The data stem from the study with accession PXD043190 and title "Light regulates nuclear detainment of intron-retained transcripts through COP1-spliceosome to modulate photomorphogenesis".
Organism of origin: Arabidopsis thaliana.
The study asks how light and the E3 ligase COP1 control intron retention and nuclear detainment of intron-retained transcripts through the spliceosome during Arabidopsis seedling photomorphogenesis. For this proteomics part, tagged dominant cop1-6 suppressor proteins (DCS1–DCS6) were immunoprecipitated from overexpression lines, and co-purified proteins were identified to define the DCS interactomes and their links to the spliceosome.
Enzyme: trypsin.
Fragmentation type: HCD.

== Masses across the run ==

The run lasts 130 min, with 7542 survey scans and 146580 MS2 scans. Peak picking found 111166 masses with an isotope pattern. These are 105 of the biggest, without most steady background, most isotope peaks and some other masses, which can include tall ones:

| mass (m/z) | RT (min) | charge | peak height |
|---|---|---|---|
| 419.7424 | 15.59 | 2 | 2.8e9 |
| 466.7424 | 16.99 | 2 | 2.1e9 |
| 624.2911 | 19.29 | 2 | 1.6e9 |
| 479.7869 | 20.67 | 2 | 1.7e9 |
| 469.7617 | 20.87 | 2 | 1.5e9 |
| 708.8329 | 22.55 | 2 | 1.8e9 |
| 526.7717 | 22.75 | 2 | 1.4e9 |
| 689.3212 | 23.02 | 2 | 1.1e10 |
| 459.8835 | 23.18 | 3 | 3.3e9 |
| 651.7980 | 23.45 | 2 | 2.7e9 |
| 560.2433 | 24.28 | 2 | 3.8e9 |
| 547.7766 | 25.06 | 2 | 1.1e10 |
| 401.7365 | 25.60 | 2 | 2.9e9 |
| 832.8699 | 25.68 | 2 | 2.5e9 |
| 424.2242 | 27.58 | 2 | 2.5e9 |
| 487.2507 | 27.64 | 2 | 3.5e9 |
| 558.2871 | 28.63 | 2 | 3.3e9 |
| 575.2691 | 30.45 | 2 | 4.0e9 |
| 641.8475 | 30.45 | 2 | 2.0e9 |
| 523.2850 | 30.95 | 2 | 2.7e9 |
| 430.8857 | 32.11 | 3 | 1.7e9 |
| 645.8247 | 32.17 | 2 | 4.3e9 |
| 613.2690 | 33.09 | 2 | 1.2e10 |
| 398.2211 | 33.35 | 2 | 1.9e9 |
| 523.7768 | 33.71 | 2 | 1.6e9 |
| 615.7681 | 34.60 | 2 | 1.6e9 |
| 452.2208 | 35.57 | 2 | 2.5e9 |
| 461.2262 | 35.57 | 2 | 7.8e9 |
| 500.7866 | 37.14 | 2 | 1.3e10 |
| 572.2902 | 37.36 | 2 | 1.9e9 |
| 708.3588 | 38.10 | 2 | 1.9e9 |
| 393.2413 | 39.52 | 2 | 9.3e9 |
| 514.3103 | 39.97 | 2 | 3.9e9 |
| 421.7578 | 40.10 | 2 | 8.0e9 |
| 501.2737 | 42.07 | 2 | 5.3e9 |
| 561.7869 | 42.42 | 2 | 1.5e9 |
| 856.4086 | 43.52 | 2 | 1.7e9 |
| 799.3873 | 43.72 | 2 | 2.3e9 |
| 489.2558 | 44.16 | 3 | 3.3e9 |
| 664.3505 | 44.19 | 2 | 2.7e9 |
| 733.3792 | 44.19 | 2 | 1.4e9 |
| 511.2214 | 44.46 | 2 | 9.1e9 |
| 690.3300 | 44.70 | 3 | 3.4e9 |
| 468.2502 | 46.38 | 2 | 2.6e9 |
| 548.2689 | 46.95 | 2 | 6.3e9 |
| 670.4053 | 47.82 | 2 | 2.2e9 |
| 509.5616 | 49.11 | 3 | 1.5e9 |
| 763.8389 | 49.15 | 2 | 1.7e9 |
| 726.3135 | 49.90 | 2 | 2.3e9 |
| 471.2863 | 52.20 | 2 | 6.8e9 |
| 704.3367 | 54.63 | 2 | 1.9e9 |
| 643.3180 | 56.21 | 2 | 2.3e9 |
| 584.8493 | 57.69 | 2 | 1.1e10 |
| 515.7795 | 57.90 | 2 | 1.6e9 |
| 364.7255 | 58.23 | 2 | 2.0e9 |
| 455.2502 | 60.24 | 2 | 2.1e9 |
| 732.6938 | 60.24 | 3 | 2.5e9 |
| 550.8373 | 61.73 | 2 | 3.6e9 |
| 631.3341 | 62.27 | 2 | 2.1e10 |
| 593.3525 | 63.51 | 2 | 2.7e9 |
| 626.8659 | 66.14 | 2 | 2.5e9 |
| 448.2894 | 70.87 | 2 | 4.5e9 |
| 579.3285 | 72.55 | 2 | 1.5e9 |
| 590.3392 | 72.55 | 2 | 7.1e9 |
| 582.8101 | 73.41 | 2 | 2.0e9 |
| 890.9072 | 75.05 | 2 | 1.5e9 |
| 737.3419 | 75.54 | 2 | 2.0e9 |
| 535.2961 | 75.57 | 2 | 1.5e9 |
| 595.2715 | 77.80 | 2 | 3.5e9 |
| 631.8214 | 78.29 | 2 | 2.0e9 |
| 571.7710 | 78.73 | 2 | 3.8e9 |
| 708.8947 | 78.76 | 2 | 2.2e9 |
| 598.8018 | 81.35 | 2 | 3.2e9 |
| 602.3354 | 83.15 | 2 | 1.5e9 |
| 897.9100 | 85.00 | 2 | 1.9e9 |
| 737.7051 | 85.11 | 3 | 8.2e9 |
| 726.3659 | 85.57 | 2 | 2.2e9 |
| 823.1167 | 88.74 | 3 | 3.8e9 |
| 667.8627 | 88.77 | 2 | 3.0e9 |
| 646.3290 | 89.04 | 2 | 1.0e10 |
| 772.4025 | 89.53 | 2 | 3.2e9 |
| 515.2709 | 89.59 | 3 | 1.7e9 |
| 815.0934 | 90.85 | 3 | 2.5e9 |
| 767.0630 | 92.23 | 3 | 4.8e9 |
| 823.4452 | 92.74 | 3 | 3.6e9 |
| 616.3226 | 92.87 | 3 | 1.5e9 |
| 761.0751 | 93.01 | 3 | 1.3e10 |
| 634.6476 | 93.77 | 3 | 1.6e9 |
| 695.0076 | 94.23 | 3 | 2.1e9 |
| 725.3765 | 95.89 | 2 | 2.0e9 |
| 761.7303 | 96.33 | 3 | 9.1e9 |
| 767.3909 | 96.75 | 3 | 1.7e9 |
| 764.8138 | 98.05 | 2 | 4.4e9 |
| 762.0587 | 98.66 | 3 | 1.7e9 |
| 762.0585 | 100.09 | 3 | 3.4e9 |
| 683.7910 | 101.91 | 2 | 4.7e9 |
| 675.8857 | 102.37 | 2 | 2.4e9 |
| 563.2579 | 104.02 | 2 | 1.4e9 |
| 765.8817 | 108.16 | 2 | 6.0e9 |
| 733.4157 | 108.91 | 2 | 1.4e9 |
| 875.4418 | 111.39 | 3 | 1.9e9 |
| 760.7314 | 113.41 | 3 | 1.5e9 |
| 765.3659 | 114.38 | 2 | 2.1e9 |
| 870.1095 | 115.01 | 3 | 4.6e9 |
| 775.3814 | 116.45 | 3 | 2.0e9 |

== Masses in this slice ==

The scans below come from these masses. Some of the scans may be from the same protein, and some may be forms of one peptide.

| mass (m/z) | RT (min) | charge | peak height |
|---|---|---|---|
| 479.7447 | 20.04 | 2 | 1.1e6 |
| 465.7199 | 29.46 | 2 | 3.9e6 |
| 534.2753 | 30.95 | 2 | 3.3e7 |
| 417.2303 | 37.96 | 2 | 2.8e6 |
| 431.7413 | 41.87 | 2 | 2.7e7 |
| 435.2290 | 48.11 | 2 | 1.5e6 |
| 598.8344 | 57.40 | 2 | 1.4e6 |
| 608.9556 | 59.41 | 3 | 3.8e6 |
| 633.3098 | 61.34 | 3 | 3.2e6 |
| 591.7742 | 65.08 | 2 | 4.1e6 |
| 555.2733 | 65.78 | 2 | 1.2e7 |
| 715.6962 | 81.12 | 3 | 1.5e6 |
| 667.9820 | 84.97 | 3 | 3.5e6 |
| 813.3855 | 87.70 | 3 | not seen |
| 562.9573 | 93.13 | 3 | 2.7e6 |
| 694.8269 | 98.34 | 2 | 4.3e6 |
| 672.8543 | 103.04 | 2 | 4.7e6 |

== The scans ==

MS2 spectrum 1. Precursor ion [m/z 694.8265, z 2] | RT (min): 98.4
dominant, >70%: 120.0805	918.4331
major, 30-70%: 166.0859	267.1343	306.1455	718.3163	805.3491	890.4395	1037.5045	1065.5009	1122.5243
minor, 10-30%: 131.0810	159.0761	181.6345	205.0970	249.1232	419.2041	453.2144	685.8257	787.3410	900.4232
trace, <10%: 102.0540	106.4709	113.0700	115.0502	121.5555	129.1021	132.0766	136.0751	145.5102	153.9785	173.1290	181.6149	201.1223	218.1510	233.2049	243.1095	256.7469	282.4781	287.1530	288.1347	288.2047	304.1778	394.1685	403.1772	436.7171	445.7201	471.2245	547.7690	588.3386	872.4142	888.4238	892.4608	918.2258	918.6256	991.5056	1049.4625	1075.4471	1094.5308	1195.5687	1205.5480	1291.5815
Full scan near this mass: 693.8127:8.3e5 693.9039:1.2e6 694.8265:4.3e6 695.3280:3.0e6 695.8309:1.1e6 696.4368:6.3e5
Putative IDs:
1. FRDPSDSIFGTF (prob. 0.99)
Assignments:
120.0805: F immonium
131.0810: int GT-CO
159.0761: int GT
166.0859: y1
173.1290: int SI-CO
201.1223: int SI
205.0970: int FG
249.1232: y2-H2O
267.1343: y2
287.1530: b2-NH3
304.1778: b2
306.1455: y3-H2O
394.1685: b7-H2O(2+)
403.1772: b7(2+)
419.2041: b3
453.2144: y4-H2O
471.2245: y4
685.8257: p-H2O(2+)
718.3163: b6
787.3410: b7-H2O
805.3491: b7
890.4395: a8
900.4232: b8-H2O
918.4331: b8
1037.5045: a9
1065.5009: b9
1094.5308: a10
1122.5243: b10

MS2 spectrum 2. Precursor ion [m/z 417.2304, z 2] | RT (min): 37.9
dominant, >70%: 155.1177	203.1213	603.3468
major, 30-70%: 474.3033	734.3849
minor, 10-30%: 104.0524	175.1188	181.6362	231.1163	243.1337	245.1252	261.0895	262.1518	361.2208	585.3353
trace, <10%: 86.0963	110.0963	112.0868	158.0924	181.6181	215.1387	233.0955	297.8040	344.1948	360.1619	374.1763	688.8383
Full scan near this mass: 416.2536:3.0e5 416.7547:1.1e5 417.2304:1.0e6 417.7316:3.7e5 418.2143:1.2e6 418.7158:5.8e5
Putative IDs:
1. VMELVSR (prob. 0.99)
Assignments:
86.0963: L/I immonium
104.0524: M immonium
112.0868: R-NH3 immonium
158.0924: y1-NH3
175.1188: y1
203.1213: a2
215.1387: int EL-CO
231.1163: b2
233.0955: int ME-CO
243.1337: int EL
245.1252: y2-NH3
261.0895: int ME
262.1518: y2
344.1948: y3-NH3
360.1619: b3
361.2208: y3
374.1763: int MEL
474.3033: y4
585.3353: y5-H2O
603.3468: y5
734.3849: y6

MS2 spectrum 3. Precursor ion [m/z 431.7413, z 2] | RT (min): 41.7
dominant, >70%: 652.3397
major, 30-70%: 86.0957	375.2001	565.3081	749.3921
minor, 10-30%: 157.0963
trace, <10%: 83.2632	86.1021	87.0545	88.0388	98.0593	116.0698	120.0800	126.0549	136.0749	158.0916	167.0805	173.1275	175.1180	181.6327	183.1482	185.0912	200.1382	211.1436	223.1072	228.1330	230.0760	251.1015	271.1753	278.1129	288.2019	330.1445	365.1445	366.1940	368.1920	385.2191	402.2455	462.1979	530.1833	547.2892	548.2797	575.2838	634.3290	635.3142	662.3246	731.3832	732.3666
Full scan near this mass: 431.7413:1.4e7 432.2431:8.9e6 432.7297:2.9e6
Putative IDs:
1. IPSYNLR (prob. 0.99)
Assignments:
86.0957: L/I immonium
87.0545: N immonium
136.0749: Y immonium
157.0963: int PS-CO
158.0916: y1-NH3
167.0805: int PS-H2O
175.1180: y1
183.1482: a2
185.0912: int PS
200.1382: int NL-CO
211.1436: b2
223.1072: int SY-CO
228.1330: int NL
251.1015: int SY
271.1753: y2-NH3
278.1129: int YN
288.2019: y2
365.1445: int SYN
366.1940: y6-H2O(2+)
375.2001: y6(2+)
385.2191: y3-NH3
402.2455: y3
462.1979: int PSYN
547.2892: a5
548.2797: y4-NH3
565.3081: y4
575.2838: b5
634.3290: y5-H2O
635.3142: y5-NH3
652.3397: y5
731.3832: y6-H2O
732.3666: y6-NH3
749.3921: y6

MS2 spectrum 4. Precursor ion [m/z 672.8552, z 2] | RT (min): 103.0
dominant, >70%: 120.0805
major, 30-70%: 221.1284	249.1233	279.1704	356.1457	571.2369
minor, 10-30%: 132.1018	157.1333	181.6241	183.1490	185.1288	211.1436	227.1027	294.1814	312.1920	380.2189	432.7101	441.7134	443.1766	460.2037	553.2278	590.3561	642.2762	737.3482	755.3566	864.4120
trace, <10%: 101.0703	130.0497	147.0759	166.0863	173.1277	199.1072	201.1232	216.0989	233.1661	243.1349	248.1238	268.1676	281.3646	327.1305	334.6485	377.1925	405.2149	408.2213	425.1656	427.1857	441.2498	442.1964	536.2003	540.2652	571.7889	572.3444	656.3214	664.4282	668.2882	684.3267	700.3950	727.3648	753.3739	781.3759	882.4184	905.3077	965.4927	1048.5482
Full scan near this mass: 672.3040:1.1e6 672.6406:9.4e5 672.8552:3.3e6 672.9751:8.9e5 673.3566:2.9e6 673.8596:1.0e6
Putative IDs:
1. LAPEESQPITFL (prob. 0.99)
Assignments:
101.0703: Q immonium
120.0805: F immonium
132.1018: y1
157.1333: a2
185.1288: b2
279.1704: y2
294.1814: int PIT-H2O
312.1920: int PIT
356.1457: int PEE
380.2189: y3
427.1857: int APEE
442.1964: int ESQP
443.1766: int PEES
540.2652: b5
571.2369: int PEESQ
572.3444: y5-H2O
590.3561: y5
668.2882: int PEESQP
727.3648: a7
737.3482: b7-H2O
755.3566: b7
965.4927: b9

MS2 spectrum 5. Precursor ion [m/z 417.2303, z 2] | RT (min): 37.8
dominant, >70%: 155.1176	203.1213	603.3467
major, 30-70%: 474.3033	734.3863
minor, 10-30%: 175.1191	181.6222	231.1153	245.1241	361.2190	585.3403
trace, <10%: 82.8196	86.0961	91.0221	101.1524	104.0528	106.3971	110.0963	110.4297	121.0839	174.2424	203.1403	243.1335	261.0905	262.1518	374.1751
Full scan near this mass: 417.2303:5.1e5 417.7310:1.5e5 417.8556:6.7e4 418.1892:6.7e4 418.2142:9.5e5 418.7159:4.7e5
Same precursor as scan 2 and at about the same time. The peaks in common include that scan's b2, y1, y2, y3, y4, y5 and y6.
Putative IDs:
1. VMELVSR (prob. 0.99)
Assignments:
86.0961: L/I immonium
104.0528: M immonium
175.1191: y1
203.1213: a2
231.1153: b2
243.1335: int EL
245.1241: y2-NH3
261.0905: int ME
262.1518: y2
361.2190: y3
374.1751: int MEL
474.3033: y4
585.3403: y5-H2O
603.3467: y5
734.3863: y6

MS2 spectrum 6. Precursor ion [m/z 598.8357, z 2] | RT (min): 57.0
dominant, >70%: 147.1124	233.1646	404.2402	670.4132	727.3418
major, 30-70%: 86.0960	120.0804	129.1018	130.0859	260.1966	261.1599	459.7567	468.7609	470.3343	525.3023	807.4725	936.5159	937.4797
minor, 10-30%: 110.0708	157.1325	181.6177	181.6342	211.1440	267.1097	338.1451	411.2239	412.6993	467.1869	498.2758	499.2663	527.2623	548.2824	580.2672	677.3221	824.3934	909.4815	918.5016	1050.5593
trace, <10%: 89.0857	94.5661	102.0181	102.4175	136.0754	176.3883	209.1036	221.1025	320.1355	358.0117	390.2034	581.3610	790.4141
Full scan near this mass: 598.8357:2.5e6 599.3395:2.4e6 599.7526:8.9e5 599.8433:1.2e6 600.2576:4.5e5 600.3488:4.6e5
Putative IDs:
1. FLEHAEPLLK (prob. 0.99)
Assignments:
86.0960: L/I immonium
110.0708: H immonium
120.0804: F immonium
129.1018: y1-H2O
130.0859: y1-NH3
147.1124: y1
209.1036: int HA
211.1440: int PL
233.1646: a2
260.1966: y2
261.1599: b2
267.1097: int EH
320.1355: int EHA-H2O
338.1451: int EHA
390.2034: b3
404.2402: y7(2+)
411.2239: int AEPL
412.6993: b7(2+)
459.7567: y8-H2O(2+)
467.1869: int EHAE
468.7609: y8(2+)
470.3343: y4
499.2663: a4
525.3023: y9(2+)
527.2623: b4
581.3610: y5-H2O
670.4132: y6
727.3418: b6
807.4725: y7
824.3934: b7
909.4815: a8
918.5016: y8-H2O
936.5159: y8
937.4797: b8
1050.5593: b9

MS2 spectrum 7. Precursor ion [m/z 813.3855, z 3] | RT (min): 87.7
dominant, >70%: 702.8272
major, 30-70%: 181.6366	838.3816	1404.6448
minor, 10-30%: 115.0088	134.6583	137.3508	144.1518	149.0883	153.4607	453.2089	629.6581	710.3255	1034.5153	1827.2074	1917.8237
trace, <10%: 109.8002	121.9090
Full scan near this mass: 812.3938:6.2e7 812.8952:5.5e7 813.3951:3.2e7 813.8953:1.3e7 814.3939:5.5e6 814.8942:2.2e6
Putative IDs:
1. VHDTAWQPVPPEEFESSPVMR (prob. 0.60)
Assignments:
453.2089: b4
702.8272: y12(2+)
710.3255: b6
838.3816: b7
1404.6448: y12

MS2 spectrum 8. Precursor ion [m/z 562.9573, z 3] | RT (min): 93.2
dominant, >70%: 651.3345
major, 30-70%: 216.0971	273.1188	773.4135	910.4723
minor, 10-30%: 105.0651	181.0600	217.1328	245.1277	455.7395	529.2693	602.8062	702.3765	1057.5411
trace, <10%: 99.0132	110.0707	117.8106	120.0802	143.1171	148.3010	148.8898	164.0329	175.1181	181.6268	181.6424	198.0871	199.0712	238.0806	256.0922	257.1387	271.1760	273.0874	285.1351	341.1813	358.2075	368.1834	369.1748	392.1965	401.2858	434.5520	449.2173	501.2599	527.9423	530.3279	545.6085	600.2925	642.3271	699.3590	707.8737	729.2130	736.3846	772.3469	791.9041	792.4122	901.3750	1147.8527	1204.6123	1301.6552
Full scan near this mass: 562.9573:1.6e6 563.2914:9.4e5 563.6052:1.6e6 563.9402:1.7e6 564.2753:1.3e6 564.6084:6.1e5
Putative IDs:
1. SQGIPFFHAGDEILR (prob. 0.99)
Assignments:
110.0707: H immonium
120.0802: F immonium
175.1181: y1
198.0871: b2-H2O
199.0712: b2-NH3
216.0971: b2
217.1328: int PF-CO
245.1277: int PF
256.0922: b3-NH3
257.1387: int FH-CO
271.1760: y2-NH3
273.1188: b3
285.1351: int FH
369.1748: b4-NH3
392.1965: int PFF
401.2858: y3
449.2173: b8-NH3(2+)
455.7395: y8(2+)
529.2693: y9(2+)
530.3279: y4
600.2925: int PFFHA
602.8062: y10(2+)
642.3271: y11-H2O(2+)
651.3345: y11(2+)
699.3590: y12-NH3(2+)
702.3765: y6
707.8737: y12(2+)
736.3846: y13(2+)
773.4135: y7
791.9041: y14-NH3(2+)
792.4122: y14-NH3(2+) 13C
910.4723: y8
1057.5411: y9
1204.6123: y10
1301.6552: y11

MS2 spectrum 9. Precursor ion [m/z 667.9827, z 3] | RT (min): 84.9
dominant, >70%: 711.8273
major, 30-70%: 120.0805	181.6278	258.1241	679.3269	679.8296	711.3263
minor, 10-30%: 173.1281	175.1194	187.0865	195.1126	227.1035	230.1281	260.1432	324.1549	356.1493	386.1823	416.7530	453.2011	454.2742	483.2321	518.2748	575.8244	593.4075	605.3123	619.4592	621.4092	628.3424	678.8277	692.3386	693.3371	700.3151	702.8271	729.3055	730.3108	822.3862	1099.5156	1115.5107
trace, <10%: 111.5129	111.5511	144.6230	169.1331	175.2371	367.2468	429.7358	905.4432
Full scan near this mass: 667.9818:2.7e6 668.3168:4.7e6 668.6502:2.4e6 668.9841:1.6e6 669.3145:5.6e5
Putative IDs:
1. AWQPVPPEEFESSPVM[+15.9949]R (prob. 0.99)
Assignments:
120.0805: F immonium
175.1194: y1
230.1281: a2
258.1241: b2
324.1549: int PPE
386.1823: b3
453.2011: int PPEE
454.2742: y4-CH4SO
483.2321: b4
518.2748: y4
605.3123: y5
628.3424: y6-CH4SO
692.3386: y6
729.3055: int PPEEFE
905.4432: b8

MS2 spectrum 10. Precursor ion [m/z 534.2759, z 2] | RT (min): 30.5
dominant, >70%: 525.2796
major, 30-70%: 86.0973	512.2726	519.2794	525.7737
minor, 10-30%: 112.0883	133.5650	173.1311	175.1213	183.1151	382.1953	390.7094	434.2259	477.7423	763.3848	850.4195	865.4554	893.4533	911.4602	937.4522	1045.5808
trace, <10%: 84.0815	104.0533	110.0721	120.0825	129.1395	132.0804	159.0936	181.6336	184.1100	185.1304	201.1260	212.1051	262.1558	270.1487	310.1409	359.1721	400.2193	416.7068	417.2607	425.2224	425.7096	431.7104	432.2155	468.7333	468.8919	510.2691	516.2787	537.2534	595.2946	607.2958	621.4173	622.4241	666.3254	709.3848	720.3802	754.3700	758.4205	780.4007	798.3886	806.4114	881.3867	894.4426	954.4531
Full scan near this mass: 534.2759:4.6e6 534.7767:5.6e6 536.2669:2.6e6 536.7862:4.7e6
Putative IDs:
1. LSSLQNYSR (prob. 0.95)
Assignments:
86.0973: L/I immonium
112.0883: R-NH3 immonium
173.1311: a2
175.1213: y1
183.1151: b2-H2O
201.1260: b2
262.1558: y2
270.1487: b3-H2O
382.1953: y6-NH3(2+)
390.7094: y6(2+)
425.2224: y3
425.7096: y7-NH3(2+)
434.2259: y7(2+)
468.7333: y8-H2O(2+)
477.7423: y8(2+)
512.2726: b5-NH3
525.2796: p-H2O(2+)
525.7737: p-NH3(2+)
763.3848: y6-NH3
780.4007: y6
806.4114: b7
850.4195: y7-NH3
865.4554: a8
893.4533: b8
937.4522: y8-NH3
954.4531: y8

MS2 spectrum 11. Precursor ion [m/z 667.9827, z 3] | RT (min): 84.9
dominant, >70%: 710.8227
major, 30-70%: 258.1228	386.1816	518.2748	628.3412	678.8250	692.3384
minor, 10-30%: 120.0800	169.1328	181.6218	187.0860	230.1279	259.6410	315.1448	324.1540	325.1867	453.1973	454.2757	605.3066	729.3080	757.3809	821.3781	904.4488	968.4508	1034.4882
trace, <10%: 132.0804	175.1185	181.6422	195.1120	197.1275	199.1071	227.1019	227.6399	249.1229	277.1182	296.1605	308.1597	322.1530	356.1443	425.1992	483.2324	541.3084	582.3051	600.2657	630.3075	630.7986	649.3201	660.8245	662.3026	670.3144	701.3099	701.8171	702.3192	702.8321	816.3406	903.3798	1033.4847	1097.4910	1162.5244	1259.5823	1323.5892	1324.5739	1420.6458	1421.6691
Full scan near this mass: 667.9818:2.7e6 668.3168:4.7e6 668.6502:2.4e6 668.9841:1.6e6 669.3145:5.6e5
The same precursor as scan 9 and at about the same time. Shared peaks include that scan's b2, b3, b4, y1, y4, y5 and y6.
Putative IDs:
1. AWQPVPPEEFESSPVM[+15.9949]R (prob. 0.99)
Assignments:
120.0800: F immonium
169.1328: int PV-CO
175.1185: y1
195.1120: int PP
197.1275: int PV
199.1071: int PE-CO
227.1019: int PE
227.6399: y4-CH4SO(2+)
230.1279: a2
249.1229: int EF-CO
258.1228: b2
259.6410: y4(2+)
277.1182: int EF
315.1448: int WQ
322.1530: y2
324.1540: int PPE
325.1867: int QPV
356.1443: int PEE
386.1816: b3
453.1973: int PPEE
454.2757: y4-CH4SO
483.2324: b4
518.2748: y4
541.3084: y5-CH4SO
582.3051: b5
600.2657: int PPEEF
605.3066: y5
628.3412: y6-CH4SO
649.3201: int PVPPEE
662.3026: y11(2+)
678.8250: y12-CH4SO(2+)
692.3384: y6
701.8171: y12-H2O(2+)
702.3192: y12-H2O(2+) 13C
710.8227: y12(2+)
729.3080: int PPEEFE
757.3809: y7-CH4SO
821.3781: y7
904.4488: y8-CH4SO
968.4508: y8
1034.4882: b9
1097.4910: y9
1259.5823: y11-CH4SO
1323.5892: y11
1420.6458: y12

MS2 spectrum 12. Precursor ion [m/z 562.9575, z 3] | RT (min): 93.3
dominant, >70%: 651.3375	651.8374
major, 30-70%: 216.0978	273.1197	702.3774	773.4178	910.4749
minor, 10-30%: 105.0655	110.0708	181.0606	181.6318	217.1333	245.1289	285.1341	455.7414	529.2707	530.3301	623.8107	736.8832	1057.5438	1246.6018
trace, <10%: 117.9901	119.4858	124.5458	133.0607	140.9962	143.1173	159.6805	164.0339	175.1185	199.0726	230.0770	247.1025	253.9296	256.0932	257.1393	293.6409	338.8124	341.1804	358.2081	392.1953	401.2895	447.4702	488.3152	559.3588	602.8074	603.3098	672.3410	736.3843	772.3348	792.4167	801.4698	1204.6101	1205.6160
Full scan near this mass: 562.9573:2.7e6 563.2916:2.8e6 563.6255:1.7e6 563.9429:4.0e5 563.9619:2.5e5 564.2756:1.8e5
Same precursor as scan 8 and at about the same time. The peaks in common include that scan's y8, y8(2+), y9, y9(2+), y10, y10(2+), y11(2+) and y13(2+).
Putative IDs:
1. SQGIPFFHAGDEILR (prob. 0.99)
Assignments:
110.0708: H immonium
175.1185: y1
199.0726: b2-NH3
216.0978: b2
217.1333: int PF-CO
245.1289: int PF
256.0932: b3-NH3
257.1393: int FH-CO
273.1197: b3
285.1341: int FH
392.1953: int PFF
401.2895: y3
455.7414: y8(2+)
529.2707: y9(2+)
530.3301: y4
602.8074: y10(2+)
603.3098: y10(2+) 13C
651.3375: y11(2+)
651.8374: y11(2+) 13C
702.3774: y6
736.3843: y13(2+)
773.4178: y7
910.4749: y8
1057.5438: y9
1204.6101: y10
1205.6160: y10 13C

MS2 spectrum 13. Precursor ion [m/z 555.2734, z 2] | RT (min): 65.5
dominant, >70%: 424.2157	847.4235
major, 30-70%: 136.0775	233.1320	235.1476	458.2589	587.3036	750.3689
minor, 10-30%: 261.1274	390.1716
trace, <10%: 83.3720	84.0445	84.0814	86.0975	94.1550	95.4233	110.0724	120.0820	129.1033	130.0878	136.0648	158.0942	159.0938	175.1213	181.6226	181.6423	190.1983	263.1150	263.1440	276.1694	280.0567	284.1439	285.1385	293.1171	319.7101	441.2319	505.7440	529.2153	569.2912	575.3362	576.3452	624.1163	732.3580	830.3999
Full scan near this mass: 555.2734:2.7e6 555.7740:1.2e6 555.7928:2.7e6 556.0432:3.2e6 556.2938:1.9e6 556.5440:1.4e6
Putative IDs:
1. VYPYEPWR (prob. 0.99)
Assignments:
84.0445: E-H2O immonium
136.0775: Y immonium
158.0942: y1-NH3
159.0938: W immonium
175.1213: y1
233.1320: int YP-CO
235.1476: a2
261.1274: int YP
263.1440: b2
284.1439: int PW
293.1171: int YE
390.1716: int PYE
424.2157: y6(2+)
441.2319: y3-NH3
458.2589: y3
505.7440: y7(2+)
569.2912: y4-H2O
587.3036: y4
732.3580: y5-H2O
750.3689: y5
830.3999: y6-NH3
847.4235: y6

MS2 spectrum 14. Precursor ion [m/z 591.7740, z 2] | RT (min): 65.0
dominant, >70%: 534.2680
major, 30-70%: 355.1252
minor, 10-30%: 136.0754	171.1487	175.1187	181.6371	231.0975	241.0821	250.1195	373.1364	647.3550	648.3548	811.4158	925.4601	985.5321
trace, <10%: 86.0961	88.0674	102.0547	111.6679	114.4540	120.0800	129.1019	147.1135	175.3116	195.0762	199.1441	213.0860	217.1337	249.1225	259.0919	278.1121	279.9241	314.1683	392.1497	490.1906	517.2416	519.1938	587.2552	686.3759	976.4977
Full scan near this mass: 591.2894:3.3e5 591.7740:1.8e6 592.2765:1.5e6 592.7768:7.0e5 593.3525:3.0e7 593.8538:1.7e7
Putative IDs:
1. EENYIPFDR (prob. 0.98)
Assignments:
86.0961: L/I immonium
102.0547: a1
120.0800: F immonium
136.0754: Y immonium
175.1187: y1
231.0975: a2
241.0821: b2-H2O
250.1195: int NY-CO
259.0919: b2
278.1121: int NY
355.1252: b3-H2O
373.1364: b3
517.2416: y4-NH3
534.2680: y4
647.3550: y5

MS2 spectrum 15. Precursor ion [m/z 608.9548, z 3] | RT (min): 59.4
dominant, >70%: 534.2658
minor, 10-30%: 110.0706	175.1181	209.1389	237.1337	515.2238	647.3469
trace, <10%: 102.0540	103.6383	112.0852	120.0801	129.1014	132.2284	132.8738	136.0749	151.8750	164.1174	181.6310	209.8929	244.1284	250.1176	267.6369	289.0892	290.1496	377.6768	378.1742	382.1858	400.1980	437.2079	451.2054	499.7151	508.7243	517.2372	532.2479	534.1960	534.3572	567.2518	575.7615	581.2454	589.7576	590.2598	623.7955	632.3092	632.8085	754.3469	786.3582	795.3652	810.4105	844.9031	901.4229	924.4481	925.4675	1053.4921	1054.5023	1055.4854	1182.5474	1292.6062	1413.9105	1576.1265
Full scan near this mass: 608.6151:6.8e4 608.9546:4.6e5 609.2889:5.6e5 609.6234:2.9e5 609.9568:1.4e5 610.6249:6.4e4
Relative to scan 14, this peptide measures about 642.31 Da heavier. Shared peaks include scan 14's y1, y4 and y5.
Putative IDs:
1. HVYDKEENYIPFDR (prob. 0.99)
Assignments:
102.0540: E immonium
110.0706: H immonium
112.0852: R-NH3 immonium
120.0801: F immonium
136.0749: Y immonium
175.1181: y1
209.1389: a2
237.1337: b2
244.1284: int DK
267.6369: y4(2+)
290.1496: y2
377.6768: b6-H2O(2+)
378.1742: b6-NH3(2+)
382.1858: b3-H2O
400.1980: b3
437.2079: y3
451.2054: b7(2+)
499.7151: b8-NH3(2+)
515.2238: b4
517.2372: y4-NH3
534.2658: y4
581.2454: b9-NH3(2+)
589.7576: b9(2+)
590.2598: b9(2+) 13C
647.3469: y5
754.3469: b6-H2O
786.3582: y12-NH3(2+)
810.4105: y6
924.4481: y7
1053.4921: y8
1054.5023: y8 13C
1182.5474: y9
1292.6062: y10-H2O

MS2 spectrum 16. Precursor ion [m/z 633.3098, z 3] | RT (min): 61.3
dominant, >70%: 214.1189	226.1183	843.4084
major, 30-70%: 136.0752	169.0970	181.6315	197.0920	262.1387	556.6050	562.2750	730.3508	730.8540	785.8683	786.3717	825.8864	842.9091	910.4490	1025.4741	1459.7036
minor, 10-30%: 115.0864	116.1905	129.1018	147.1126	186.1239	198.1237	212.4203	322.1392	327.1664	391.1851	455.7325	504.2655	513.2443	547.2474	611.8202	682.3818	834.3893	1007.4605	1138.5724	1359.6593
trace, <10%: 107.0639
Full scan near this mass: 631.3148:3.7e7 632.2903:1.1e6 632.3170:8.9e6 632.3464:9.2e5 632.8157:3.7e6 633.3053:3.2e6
Putative IDs:
1. VNPQTGYIDYDKLEDK (prob. 0.99)
Assignments:
129.1018: y1-H2O
136.0752: Y immonium
147.1126: y1
186.1239: a2
197.0920: b2-NH3
198.1237: int PQ-CO
214.1189: b2
226.1183: int PQ
262.1387: y2
322.1392: int TGY
327.1664: int PQT
391.1851: y3
455.7325: y7(2+)
504.2655: y4
513.2443: y8(2+)
562.2750: y14(3+)
730.3508: y12(2+)
730.8540: y12(2+) 13C
785.8683: y13-NH3(2+)
786.3717: y13-NH3(2+) 13C
834.3893: y14-NH3(2+)
842.9091: y14(2+)
843.4084: y14(2+) 13C
910.4490: y7
1007.4605: y8-H2O
1025.4741: y8
1138.5724: y9
1459.7036: y12

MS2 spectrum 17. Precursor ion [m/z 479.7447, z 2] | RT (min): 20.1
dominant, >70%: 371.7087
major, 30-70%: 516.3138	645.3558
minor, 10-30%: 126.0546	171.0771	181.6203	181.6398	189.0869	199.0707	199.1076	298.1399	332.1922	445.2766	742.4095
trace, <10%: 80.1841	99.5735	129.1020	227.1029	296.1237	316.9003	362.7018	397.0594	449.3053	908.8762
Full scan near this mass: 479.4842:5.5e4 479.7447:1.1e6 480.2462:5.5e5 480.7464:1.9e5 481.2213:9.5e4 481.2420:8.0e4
Putative IDs:
1. ESPEALNAK (prob. 0.99)
Assignments:
129.1020: y1-H2O
189.0869: a2
199.0707: b2-H2O
199.1076: int PE-CO
227.1029: int PE
296.1237: b3-H2O
298.1399: int PEA
332.1922: y3
362.7018: y7-H2O(2+)
371.7087: y7(2+)
445.2766: y4
516.3138: y5
645.3558: y6
742.4095: y7

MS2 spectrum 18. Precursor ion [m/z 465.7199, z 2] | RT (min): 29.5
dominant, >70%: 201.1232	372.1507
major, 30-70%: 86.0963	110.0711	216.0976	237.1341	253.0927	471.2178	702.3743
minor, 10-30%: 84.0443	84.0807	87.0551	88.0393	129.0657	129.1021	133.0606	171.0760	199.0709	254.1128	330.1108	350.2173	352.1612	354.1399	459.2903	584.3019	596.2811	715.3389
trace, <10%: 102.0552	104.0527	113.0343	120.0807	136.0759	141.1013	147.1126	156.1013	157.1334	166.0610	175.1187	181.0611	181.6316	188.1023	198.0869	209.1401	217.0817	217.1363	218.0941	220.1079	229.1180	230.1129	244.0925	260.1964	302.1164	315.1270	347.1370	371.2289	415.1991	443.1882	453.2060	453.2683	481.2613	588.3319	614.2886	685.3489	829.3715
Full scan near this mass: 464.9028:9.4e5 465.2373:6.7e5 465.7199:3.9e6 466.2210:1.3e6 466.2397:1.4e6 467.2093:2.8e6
Putative IDs:
1. TNMLVHDT (prob. 0.99)
Assignments:
86.0963: L/I immonium
87.0551: N immonium
88.0393: D immonium
102.0552: y1-H2O
104.0527: M immonium
110.0711: H immonium
188.1023: a2
198.0869: b2-H2O
199.0709: b2-NH3
209.1401: int VH-CO
216.0976: b2
217.0817: y2-H2O
237.1341: int VH
253.0927: int HD
330.1108: b3-NH3
347.1370: b3
350.2173: int LVH
352.1612: int VHD
354.1399: y3-H2O
372.1507: y3
415.1991: y7(2+)
443.1882: b4-NH3
453.2060: y4-H2O
471.2178: y4
584.3019: y5
715.3389: y6

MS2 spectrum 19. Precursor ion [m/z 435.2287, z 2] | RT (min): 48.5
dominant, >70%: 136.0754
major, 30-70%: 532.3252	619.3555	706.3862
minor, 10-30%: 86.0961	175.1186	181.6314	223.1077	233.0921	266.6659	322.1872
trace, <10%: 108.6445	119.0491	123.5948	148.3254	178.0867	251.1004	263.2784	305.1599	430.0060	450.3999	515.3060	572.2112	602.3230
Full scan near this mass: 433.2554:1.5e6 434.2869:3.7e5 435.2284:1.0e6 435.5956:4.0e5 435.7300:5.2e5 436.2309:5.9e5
Putative IDs:
1. YSSPLFR (prob. 0.99)
Assignments:
86.0961: L/I immonium
136.0754: Y immonium
175.1186: y1
223.1077: a2
233.0921: b2-H2O
251.1004: b2
266.6659: y4(2+)
305.1599: y2-NH3
322.1872: y2
532.3252: y4
602.3230: y5-NH3
619.3555: y5
706.3862: y6

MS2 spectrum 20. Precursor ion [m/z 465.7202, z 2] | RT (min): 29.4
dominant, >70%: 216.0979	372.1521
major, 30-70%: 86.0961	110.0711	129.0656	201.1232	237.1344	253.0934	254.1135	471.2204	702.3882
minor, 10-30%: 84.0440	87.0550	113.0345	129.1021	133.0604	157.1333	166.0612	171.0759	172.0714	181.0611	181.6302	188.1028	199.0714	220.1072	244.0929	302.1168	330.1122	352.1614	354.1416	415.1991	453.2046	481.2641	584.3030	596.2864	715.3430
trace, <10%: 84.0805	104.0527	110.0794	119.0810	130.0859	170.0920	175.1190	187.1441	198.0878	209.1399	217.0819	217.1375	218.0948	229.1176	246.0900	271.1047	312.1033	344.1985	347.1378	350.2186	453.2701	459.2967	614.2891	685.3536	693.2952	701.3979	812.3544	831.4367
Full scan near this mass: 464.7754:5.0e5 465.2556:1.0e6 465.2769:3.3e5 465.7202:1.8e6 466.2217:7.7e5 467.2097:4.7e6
Same precursor as scan 18 and at about the same time. Shared peaks include that scan's b2, b3, y3, y4, y5, y6 and y7(2+).
Putative IDs:
1. TNMLVHDT (prob. 0.99)
Assignments:
86.0961: L/I immonium
87.0550: N immonium
104.0527: M immonium
110.0711: H immonium
188.1028: a2
198.0878: b2-H2O
199.0714: b2-NH3
209.1399: int VH-CO
216.0979: b2
217.0819: y2-H2O
218.0948: int NM-CO
237.1344: int VH
246.0900: int NM
253.0934: int HD
330.1122: b3-NH3
344.1985: int MLV
347.1378: b3
350.2186: int LVH
352.1614: int VHD
354.1416: y3-H2O
372.1521: y3
415.1991: y7(2+)
453.2046: y4-H2O
471.2204: y4
584.3030: y5
715.3430: y6
812.3544: y7-NH3

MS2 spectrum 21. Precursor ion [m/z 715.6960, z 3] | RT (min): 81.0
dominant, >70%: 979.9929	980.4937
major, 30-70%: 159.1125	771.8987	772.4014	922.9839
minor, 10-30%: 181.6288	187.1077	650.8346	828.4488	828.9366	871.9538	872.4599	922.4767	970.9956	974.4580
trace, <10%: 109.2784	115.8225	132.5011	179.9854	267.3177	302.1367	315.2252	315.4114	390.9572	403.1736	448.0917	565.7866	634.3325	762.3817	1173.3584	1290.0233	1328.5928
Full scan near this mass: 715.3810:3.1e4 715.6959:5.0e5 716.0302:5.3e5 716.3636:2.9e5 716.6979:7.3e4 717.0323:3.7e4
Putative IDs:
1. SVDTSLLEGLRPDSTEAQAR (prob. 0.90)
Assignments:
159.1125: a2
187.1077: b2
302.1367: b3
565.7866: y10(2+)
650.8346: y12(2+)
762.3817: y7
771.8987: y14(2+)
772.4014: y14(2+) 13C
828.4488: y15(2+)
871.9538: y16(2+)
872.4599: y16(2+) 13C
922.4767: y17(2+)
922.9839: y17(2+) 13C
970.9956: y18-H2O(2+)
974.4580: y9
979.9929: y18(2+)
980.4937: y18(2+) 13C

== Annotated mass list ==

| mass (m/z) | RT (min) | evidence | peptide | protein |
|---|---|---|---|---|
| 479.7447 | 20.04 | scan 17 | ESPEALNAK | PAB4 |
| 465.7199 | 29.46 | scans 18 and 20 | TNMLVHDT | FAD6 |
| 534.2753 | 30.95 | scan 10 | LSSLQNYSR | BUB1 |
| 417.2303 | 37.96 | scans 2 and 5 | VMELVSR | SEC15B |
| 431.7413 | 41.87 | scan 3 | IPSYNLR | FAD6 |
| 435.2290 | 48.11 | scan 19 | YSSPLFR | PU1 |
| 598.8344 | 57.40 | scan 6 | FLEHAEPLLK | FTSH3 (or a close relative) |
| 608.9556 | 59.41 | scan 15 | HVYDKEENYIPFDR | FAD6 |
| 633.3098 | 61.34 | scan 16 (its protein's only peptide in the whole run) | VNPQTGYIDYDKLEDK | SHM7 (rests on one peptide) |
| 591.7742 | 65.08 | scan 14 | EENYIPFDR | FAD6 |
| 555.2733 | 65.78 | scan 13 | VYPYEPWR | FAD6 |
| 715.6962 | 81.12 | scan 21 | SVDTSLLEGLRPDSTEAQAR | PU1 |
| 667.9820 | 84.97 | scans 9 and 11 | AWQPVPPEEFESSPVM[+15.9949]R | FAD6 |
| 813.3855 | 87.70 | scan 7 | VHDTAWQPVPPEEFESSPVMR (uncertain) | FAD6, if the peptide is right |
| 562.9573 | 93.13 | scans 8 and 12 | SQGIPFFHAGDEILR | PU1 |
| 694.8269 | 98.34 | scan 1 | FRDPSDSIFGTF | SEC15B |
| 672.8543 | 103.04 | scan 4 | LAPEESQPITFL | FAD6 |

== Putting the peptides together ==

- Scans 1, 2 and 5: 2 peptides of Exocyst complex component SEC15B (SEC15B, F4JHH5). These scans cover residues 147-153 and 751-762 of its 787 residues.
- Scans 3, 4, 9, 11, 13, 14, 15, 18 and 20: 7 peptides of Omega-6 fatty acid desaturase, chloroplastic (FAD6, P46312). These scans cover residues 197-204, 214-238, 376-382 and 414-439 of its 448 residues. Scan 7 may belong here too.
- Scans 8, 12, 19 and 21: 3 peptides of Pullulanase 1, chloroplastic (PU1, Q8GTR4). These scans cover residues 403-422, 756-770 and 845-851 of its 965 residues.